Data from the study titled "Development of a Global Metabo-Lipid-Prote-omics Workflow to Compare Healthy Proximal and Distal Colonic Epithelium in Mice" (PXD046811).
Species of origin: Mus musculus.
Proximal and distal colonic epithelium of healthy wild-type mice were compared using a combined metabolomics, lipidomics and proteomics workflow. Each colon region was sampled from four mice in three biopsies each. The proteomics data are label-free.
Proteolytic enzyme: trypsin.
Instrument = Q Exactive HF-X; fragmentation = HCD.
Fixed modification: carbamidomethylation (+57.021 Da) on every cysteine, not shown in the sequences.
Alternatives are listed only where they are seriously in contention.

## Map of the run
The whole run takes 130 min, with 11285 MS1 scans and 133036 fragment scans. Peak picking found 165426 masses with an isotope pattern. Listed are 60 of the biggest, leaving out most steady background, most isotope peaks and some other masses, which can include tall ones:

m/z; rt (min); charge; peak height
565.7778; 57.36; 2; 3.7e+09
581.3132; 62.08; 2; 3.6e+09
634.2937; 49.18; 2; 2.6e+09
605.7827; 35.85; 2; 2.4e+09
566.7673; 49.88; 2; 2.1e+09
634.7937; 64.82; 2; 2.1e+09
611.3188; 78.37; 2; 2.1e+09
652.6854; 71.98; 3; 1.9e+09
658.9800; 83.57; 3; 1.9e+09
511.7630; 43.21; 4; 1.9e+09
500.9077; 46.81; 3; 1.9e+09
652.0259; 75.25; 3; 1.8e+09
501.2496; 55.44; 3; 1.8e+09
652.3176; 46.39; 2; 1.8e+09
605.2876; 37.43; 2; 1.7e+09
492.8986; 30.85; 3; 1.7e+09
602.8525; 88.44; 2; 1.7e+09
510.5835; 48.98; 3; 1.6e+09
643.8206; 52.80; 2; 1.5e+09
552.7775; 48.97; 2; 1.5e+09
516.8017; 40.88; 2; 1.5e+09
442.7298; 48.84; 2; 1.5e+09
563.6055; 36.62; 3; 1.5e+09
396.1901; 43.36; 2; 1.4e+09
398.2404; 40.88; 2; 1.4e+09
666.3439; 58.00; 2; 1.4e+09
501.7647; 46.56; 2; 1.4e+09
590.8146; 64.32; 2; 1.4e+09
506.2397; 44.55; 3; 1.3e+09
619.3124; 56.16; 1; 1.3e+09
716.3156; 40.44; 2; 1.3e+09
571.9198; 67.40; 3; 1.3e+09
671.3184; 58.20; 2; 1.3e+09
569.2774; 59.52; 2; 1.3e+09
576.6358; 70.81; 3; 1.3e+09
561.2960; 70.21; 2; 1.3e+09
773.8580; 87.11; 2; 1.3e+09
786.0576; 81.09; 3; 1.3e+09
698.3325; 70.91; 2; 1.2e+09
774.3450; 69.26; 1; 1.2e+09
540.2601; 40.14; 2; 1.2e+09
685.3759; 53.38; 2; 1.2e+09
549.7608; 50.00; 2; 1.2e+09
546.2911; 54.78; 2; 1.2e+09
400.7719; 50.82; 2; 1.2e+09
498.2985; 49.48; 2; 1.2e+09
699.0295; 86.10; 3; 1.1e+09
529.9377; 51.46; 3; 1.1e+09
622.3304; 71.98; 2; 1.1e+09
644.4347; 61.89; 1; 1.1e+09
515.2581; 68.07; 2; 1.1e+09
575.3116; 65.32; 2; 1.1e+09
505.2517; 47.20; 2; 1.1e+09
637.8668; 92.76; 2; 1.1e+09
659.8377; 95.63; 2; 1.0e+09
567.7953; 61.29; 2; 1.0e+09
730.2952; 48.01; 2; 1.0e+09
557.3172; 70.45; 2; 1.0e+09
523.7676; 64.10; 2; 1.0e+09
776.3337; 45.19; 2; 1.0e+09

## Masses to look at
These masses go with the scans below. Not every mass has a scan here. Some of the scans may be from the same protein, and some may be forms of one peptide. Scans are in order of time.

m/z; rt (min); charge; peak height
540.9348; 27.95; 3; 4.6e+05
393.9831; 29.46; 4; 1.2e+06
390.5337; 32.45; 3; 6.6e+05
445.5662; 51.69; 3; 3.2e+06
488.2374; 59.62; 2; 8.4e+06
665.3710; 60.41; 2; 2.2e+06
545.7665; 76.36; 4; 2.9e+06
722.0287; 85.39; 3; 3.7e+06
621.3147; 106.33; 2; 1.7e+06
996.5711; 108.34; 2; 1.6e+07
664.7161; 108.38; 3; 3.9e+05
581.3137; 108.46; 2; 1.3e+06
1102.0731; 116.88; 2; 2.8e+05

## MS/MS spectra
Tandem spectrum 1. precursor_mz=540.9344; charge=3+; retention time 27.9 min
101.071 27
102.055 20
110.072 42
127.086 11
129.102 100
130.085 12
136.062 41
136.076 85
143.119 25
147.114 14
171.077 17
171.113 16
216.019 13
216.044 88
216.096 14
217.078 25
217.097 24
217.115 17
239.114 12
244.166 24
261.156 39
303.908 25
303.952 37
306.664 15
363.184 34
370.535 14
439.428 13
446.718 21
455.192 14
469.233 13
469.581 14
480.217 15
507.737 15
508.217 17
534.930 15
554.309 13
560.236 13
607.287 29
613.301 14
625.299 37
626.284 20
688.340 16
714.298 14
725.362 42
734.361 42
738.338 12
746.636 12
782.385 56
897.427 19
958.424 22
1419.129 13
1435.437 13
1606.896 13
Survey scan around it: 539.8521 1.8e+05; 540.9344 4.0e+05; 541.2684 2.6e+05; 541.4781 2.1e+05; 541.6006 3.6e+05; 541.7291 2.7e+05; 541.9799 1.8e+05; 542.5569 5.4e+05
Labelled peaks: 147.114 y1, 261.156 y2, 734.361 y6, 897.427 y7, 217.078 b2, 455.192 b4, 625.299 b6, 129.102 y1-18, 130.085 y1-17, 508.217 b5-18, 607.287 b6-18, 102.055 a1, 534.930 p-18^3, 110.072 H immonium, 136.076 Y immonium
Proposed peptide: ESHTAVVYTEKDNK [95%]
Protein: Host cell factor 1 (Hcfc1, Q61191)

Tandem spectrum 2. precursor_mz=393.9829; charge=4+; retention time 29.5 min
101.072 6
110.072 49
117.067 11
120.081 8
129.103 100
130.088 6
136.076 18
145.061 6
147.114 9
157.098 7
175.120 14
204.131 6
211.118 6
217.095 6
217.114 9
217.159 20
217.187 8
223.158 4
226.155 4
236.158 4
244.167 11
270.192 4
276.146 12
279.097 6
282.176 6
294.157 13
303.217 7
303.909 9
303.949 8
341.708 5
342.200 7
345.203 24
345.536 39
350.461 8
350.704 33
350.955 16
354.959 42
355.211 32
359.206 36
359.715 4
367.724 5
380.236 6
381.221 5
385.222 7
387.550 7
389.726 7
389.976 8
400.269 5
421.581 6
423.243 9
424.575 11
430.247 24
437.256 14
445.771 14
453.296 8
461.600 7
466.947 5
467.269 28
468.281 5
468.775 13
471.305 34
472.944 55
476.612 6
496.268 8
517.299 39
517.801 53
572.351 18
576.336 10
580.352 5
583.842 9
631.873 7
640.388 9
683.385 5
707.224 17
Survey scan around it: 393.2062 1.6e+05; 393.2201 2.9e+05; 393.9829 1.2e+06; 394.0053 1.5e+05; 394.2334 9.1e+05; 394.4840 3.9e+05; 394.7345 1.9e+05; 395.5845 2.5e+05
Labelled peaks: 147.114 y1, 244.167 y2, 400.269 y3, 471.305 y4, 236.158 y4^2, 572.351 y5, 350.704 y6^2, 583.842 y10^2, 640.388 y11^2, 472.944 y12^3, 354.959 y12^4, 157.098 b2, 294.157 b3, 282.176 b5^2, 380.236 b7^2, 437.256 b8^2, 130.088 y1-17, 226.155 y2-18, 453.296 y4-18, 683.385 y6-17, 341.708 y6-18^2, 342.200 y6-17^2, 631.873 y11-17^2, 276.146 b3-18, 129.103 a2, 389.726 p-17^4, 101.072 Q immonium, 110.072 H immonium, 355.211 y12^4 M+1, 389.976 p-17^4 M+1
Proposed peptide: GVHLRPVNQTARPK [99%]
Protein: Shootin-1 (Shtn1, Q8K2Q9)

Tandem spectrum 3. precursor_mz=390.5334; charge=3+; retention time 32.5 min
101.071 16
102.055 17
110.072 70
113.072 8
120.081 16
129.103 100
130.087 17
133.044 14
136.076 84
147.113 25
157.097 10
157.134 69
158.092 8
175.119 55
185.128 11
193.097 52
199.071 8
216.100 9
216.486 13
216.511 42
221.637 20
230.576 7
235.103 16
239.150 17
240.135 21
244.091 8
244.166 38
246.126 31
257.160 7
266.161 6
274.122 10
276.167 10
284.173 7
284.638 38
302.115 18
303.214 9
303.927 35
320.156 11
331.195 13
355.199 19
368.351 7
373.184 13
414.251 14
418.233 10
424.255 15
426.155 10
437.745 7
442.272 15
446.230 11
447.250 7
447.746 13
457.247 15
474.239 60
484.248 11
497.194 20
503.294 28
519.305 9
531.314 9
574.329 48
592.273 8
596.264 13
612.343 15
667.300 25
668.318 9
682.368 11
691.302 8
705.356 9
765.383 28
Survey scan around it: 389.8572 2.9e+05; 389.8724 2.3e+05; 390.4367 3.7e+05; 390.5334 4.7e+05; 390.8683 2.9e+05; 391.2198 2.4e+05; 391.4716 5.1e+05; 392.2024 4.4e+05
Labelled peaks: 175.119 y1, 276.167 y2, 503.294 y4, 574.329 y5, 426.155 b4, 497.194 b5, 596.264 b6, 667.300 b7, 158.092 y1-17, 373.184 y3-17, 101.071 a2, 110.072 H immonium, 133.044 C(cam) immonium
Proposed peptide: AGHCAVAINTR [99%]
Protein: Host cell factor 1 (Hcfc1, Q61191)

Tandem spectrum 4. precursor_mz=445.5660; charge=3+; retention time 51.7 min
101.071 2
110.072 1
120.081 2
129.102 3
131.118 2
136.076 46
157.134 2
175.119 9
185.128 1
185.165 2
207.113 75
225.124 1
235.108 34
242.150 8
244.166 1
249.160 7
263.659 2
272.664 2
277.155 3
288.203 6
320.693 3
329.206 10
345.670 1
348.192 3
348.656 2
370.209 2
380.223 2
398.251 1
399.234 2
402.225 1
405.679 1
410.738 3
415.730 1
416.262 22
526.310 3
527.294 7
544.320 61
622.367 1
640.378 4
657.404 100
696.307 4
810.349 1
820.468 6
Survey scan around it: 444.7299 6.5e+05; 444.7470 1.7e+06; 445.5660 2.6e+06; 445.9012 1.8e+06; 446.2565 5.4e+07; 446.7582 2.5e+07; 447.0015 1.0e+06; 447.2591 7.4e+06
Labelled peaks: 175.119 y1, 696.307 y6, 348.656 y6^2, 810.349 y7, 405.679 y7^2, 242.150 b3, 101.071 a2, 110.072 H immonium
Proposed peptide: GALVAINPGDHDR [90%]
Protein: Thiopurine S-methyltransferase (Tpmt, O55060)
Looks chimeric with: AYLQQLR/2 at m/z 446.26, with 235.108 b2, 288.203 y2, 348.192 b3, 416.262 y3, 544.320 y4, 657.404 y5, 820.468 y6

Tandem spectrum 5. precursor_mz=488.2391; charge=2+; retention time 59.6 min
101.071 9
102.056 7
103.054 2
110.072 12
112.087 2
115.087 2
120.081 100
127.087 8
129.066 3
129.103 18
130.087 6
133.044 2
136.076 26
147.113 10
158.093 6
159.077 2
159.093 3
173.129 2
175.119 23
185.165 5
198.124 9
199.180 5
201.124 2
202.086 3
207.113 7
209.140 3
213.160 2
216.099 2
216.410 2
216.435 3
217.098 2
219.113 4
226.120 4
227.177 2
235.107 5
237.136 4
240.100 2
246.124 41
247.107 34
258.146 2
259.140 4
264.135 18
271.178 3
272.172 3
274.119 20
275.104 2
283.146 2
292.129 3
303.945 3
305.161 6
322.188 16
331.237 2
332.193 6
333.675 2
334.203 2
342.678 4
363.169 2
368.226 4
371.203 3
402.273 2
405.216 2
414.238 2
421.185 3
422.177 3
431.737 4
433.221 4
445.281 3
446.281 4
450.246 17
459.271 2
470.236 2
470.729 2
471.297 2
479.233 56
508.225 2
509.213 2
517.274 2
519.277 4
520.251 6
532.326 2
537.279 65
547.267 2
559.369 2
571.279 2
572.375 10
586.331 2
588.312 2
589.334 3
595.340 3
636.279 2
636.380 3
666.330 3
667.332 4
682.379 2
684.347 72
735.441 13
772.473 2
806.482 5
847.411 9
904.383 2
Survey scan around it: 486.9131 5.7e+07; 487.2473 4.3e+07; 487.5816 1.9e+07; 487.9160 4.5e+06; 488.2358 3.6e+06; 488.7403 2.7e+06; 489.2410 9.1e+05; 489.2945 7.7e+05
Labelled peaks: 175.119 y1, 322.188 y2, 450.246 y3, 537.279 y4, 684.347 y5, 342.678 y5^2, 847.411 y6, 292.129 b2, 158.093 y1-17, 305.161 y2-17, 433.221 y3-17, 520.251 y4-17, 666.330 y5-18, 333.675 y5-18^2, 274.119 b2-18, 275.104 b2-17, 421.185 b3-18, 636.279 b5-18, 101.071 a1, 264.135 a2, 479.233 p-18^2, 207.113 internal-FS-28, 216.099 internal-SQ, 217.098 internal-FS-18, 235.107 internal-FS, 363.169 internal-FSQ, 112.087 R-17 immonium, 120.081 F immonium, 136.076 Y immonium
Proposed peptide: QYFSQFR [99%]
Protein: Cytoglobin (Cygb, Q9CX80)

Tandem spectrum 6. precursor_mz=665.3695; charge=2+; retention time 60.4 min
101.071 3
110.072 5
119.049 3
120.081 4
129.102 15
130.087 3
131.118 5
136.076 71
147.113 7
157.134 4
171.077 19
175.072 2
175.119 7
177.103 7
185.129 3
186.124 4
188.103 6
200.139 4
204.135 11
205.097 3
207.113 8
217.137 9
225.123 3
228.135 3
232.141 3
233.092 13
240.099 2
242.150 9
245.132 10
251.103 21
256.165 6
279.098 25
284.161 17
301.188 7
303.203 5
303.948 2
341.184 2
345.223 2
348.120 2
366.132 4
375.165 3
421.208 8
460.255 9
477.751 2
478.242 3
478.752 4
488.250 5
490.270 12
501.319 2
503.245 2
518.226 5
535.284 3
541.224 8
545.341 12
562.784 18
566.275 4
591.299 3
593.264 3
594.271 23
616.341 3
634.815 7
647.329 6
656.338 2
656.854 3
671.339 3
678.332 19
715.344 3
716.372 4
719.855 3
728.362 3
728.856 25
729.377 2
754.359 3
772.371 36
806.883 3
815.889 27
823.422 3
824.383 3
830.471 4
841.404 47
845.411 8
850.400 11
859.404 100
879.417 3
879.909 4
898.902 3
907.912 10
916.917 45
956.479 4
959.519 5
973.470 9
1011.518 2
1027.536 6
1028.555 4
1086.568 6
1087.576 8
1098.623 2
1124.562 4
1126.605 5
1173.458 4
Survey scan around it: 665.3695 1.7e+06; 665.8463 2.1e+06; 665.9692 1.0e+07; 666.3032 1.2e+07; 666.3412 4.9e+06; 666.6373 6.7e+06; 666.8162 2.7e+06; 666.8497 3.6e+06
Labelled peaks: 147.113 y1, 204.135 y2, 303.203 y3, 301.188 y6^2, 729.377 b6, 478.752 b8^2, 1027.536 b9, 1126.605 b10, 129.102 y1-18, 130.087 y1-17, 186.124 y2-18, 656.854 p-17^2
Proposed peptide: RLCIEGNIAVGK [90%]
Protein: Deoxyguanosine kinase, mitochondrial (Dguok, Q9QX60)

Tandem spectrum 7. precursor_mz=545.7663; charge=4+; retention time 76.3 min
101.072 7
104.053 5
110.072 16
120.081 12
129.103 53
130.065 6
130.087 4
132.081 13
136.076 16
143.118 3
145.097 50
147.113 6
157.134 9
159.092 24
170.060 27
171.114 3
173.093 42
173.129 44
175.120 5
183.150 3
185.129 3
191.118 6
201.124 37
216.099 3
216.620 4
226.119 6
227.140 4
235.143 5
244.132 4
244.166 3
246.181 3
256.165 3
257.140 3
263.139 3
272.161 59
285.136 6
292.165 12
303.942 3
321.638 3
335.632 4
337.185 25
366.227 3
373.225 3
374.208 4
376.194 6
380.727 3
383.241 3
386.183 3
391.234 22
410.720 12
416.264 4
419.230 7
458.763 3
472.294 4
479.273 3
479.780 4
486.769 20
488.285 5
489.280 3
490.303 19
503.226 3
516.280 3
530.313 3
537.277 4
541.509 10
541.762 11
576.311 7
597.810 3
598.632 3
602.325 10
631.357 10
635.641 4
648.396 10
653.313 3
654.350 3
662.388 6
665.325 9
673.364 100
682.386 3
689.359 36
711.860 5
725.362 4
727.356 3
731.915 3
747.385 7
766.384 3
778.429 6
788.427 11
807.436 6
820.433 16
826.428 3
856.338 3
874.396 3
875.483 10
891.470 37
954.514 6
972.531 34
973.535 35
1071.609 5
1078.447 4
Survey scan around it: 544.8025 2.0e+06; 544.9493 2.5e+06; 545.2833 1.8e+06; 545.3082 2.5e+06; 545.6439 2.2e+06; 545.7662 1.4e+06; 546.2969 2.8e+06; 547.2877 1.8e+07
Labelled peaks: 175.120 y1, 416.264 y3, 602.325 y5, 689.359 y6, 788.427 y7, 458.763 y8^2, 516.280 y9^2, 597.810 y10^2, 654.350 y11^2, 711.860 y12^2, 747.385 y13^2, 598.632 y15^3, 665.325 y17^3, 874.396 b15-17^2, 541.509 p-17^4, 727.356 p^3, 101.072 Q immonium, 110.072 H immonium, 136.076 Y immonium, 159.092 W immonium, 541.762 p-17^4 M+1
Proposed peptide: WAEYHADIYDKVSGELQR [99%]
Protein: 14 kDa phosphohistidine phosphatase (Phpt1, Q9DAK9)
Looks chimeric with: TAVYKVPPFTFHVK/3 at m/z 545.31, with 147.113 y1, 173.093 b2, 246.181 y2, 272.161 b3, 383.241 y3, 530.313 y4, 631.357 y5, 662.388 b6, 778.429 y6, 875.483 y7, 972.531 y8

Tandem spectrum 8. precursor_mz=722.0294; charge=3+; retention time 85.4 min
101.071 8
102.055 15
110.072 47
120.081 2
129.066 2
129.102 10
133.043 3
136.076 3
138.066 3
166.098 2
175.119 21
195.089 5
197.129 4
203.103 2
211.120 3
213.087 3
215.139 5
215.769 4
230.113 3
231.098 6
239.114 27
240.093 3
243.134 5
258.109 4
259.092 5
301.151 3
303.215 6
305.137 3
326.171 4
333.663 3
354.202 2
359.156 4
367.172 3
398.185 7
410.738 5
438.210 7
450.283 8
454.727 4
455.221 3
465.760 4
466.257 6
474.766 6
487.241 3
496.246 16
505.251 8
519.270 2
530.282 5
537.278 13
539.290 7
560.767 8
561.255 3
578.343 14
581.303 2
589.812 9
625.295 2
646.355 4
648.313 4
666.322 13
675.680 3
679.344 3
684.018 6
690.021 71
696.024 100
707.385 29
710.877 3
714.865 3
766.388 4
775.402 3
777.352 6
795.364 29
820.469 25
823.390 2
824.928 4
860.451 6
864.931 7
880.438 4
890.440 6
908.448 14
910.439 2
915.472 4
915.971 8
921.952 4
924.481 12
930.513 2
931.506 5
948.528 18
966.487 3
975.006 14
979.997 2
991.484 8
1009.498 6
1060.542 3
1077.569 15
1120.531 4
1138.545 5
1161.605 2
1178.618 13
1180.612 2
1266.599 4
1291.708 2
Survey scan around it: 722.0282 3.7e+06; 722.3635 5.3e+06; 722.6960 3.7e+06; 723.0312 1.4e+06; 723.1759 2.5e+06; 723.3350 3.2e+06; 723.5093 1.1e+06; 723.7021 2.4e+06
Labelled peaks: no ion series assigned
Proposed peptide: not identified

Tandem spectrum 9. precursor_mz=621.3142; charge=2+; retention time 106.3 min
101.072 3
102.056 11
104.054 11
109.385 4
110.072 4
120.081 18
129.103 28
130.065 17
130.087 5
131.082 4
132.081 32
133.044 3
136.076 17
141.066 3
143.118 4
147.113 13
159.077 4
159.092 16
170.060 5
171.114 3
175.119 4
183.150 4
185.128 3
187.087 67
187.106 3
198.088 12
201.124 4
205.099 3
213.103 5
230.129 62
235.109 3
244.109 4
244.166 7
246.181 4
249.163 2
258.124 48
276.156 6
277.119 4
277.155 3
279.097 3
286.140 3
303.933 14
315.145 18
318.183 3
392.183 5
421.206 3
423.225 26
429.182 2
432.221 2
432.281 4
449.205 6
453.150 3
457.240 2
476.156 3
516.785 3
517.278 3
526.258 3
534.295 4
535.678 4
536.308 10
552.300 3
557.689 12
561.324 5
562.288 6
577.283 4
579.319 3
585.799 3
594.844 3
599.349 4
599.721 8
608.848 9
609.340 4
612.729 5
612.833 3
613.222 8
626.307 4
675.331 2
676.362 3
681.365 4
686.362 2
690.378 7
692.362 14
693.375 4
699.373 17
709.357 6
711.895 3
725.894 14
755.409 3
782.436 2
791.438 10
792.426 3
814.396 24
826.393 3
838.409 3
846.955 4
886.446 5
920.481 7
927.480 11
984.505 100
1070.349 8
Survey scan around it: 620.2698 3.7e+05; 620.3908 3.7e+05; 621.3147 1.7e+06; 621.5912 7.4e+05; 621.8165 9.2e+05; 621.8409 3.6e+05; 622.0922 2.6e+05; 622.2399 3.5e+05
Labelled peaks: 147.113 y1, 276.156 y2, 423.225 y3, 536.308 y4, 699.373 y5, 814.396 y6, 927.480 y7, 984.505 y8, 585.799 y9^2, 258.124 b2, 315.145 b3, 129.103 y1-18, 130.087 y1-17, 681.365 y5-18, 577.283 y9-17^2, 230.129 a2, 143.118 internal-GL-28, 171.114 internal-GL, 244.109 internal-WG, 277.119 internal-FE, 277.155 internal-YL, 279.097 internal-DY, 286.140 internal-GLD, 392.183 internal-LDY, 449.205 internal-GLDY, 102.056 E immonium, 120.081 F immonium, 136.076 Y immonium, 159.092 W immonium
Proposed peptide: AWGLDYLFEK [99%]
Protein: Thiopurine S-methyltransferase (Tpmt, O55060)

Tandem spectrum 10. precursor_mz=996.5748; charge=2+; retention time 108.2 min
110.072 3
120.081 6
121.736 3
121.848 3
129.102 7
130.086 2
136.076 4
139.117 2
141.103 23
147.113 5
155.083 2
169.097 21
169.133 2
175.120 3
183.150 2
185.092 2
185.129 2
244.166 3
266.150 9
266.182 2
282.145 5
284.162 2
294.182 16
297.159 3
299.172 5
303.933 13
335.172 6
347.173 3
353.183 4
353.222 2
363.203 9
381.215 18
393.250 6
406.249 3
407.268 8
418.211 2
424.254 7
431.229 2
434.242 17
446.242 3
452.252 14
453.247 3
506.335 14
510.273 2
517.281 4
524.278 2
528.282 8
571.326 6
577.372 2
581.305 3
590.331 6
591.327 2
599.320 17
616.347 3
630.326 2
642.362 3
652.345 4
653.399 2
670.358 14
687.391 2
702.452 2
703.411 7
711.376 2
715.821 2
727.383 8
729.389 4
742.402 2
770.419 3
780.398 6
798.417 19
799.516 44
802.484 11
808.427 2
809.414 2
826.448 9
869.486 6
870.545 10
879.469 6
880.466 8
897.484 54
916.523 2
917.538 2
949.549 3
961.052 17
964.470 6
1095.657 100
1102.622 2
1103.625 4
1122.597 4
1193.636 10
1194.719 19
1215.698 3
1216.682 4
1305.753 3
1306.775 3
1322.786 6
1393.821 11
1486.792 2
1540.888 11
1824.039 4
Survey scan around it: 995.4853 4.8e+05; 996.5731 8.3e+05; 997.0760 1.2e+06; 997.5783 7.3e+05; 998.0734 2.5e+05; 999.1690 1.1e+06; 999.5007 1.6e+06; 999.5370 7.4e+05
Labelled peaks: 147.113 y1, 294.182 y2, 393.250 y3, 506.335 y4, 702.452 y6, 799.516 y7, 870.545 y8, 1095.657 y10, 1194.719 y11, 1322.786 y12, 1393.821 y13, 1540.888 y14, 1824.039 y17, 961.052 y18^2, 169.097 b2, 266.150 b3, 353.183 b4, 452.252 b5, 599.320 b6, 670.358 b7, 798.417 b8, 897.484 b9, 1122.597 b11, 1193.636 b12, 129.102 y1-18, 130.086 y1-17, 1305.753 y12-17, 335.172 b4-18, 434.242 b5-18, 581.305 b6-18, 652.345 b7-18, 780.398 b8-18, 879.469 b9-18, 880.466 b9-17, 141.103 a2, 424.254 a5, 571.326 a6, 642.362 a7, 770.419 a8, 869.486 a9, 185.092 internal-PS, 282.145 internal-PPS, 284.162 internal-PSV, 297.159 internal-PQA, 299.172 internal-AQV, 347.173 internal-FAQ, 381.215 internal-PPSV, 407.268 internal-PPVL, 431.229 internal-PSVF, 446.242 internal-VFAQ, 453.247 internal-QVPQ, 528.282 internal-PPSVF, 590.331 internal-PQAPPV, 630.326 internal-PSVFAQ, 653.399 internal-PPVLVF, 120.081 F immonium
Proposed peptide: APPSVFAQVPQAPPVLVFK [99%]
Protein: Aspartate aminotransferase, cytoplasmic (Got1, P05201)

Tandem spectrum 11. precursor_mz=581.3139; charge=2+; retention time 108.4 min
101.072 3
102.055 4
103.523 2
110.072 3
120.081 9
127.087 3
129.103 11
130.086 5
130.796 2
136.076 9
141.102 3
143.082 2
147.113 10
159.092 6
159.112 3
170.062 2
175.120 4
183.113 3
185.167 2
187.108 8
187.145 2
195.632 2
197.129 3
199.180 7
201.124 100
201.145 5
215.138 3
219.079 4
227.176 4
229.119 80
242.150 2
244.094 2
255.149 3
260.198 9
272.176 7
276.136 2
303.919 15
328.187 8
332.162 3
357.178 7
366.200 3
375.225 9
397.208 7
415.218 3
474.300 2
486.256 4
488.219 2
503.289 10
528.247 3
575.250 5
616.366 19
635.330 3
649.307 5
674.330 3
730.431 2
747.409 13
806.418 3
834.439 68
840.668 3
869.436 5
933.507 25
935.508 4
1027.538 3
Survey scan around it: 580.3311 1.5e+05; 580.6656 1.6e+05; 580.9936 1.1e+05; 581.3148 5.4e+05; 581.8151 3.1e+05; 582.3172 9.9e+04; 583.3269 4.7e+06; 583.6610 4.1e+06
Labelled peaks: 147.113 y1, 260.198 y2, 375.225 y3, 503.289 y4, 616.366 y5, 747.409 y6, 834.439 y7, 933.507 y8, 229.119 b2, 328.187 b3, 415.218 b4, 129.103 y1-18, 130.086 y1-17, 486.256 y4-17, 397.208 b4-18, 528.247 b5-18, 201.124 a2, 159.112 internal-VS-28, 187.108 internal-VS, 219.079 internal-SM, 242.150 internal-IQ, 244.094 internal-QD, 332.162 internal-SMI, 357.178 internal-IQD, 488.219 internal-MIQD, 101.072 Q immonium
Proposed peptide: DLVSMIQDLK [99%]
Protein: Receptor-type tyrosine-protein phosphatase C (Ptprc, P06800)

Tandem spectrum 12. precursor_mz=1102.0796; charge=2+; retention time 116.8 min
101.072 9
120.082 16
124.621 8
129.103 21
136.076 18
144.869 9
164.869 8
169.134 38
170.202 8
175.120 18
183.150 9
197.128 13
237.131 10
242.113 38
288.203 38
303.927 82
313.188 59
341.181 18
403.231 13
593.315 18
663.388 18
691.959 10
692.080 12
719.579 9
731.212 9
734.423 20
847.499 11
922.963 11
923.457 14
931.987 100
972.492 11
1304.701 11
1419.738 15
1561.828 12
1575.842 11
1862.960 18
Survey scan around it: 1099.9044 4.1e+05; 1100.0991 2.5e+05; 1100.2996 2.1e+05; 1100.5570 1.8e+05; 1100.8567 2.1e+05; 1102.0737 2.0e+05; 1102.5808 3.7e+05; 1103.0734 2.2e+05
Labelled peaks: 175.120 y1, 288.203 y2, 403.231 y3, 663.388 y5, 734.423 y6, 847.499 y7, 1304.701 y11, 1561.828 y13, 1862.960 y16, 931.987 y16^2, 242.113 b3, 341.181 b4, 922.963 y16-18^2, 923.457 y16-17^2, 313.188 a4, 169.134 internal-PV-28, 197.128 internal-PV, 101.072 Q immonium, 120.082 F immonium
Proposed peptide: SGPVPGFQEDTLQLAFIDLR [99%]
Protein: Exocyst complex component 6B (Exoc6b, A6H5Z3)

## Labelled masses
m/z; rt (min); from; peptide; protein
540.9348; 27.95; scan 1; ESHTAVVYTEKDNK; Hcfc1
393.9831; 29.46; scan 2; GVHLRPVNQTARPK; Shtn1
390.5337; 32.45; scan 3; AGHCAVAINTR; Hcfc1
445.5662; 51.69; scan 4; GALVAINPGDHDR; Tpmt
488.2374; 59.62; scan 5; QYFSQFR; Cygb
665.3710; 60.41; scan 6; RLCIEGNIAVGK; Dguok
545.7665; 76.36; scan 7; WAEYHADIYDKVSGELQR; Phpt1
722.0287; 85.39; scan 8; not assigned; -
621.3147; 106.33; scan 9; AWGLDYLFEK; Tpmt
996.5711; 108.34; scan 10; APPSVFAQVPQAPPVLVFK; Got1
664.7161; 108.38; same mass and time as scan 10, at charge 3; APPSVFAQVPQAPPVLVFK; Got1
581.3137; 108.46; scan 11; DLVSMIQDLK; Ptprc
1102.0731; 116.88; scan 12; SGPVPGFQEDTLQLAFIDLR; Exoc6b

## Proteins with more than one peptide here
- Scans 1 and 3: 2 peptides of Host cell factor 1 (Hcfc1, Q61191). These scans cover residues 201-214 and 323-333 of its 2045 residues.
- Scans 4 and 9: 2 peptides of Thiopurine S-methyltransferase (Tpmt, O55060). These scans cover residues 148-160 and 224-233 of its 240 residues.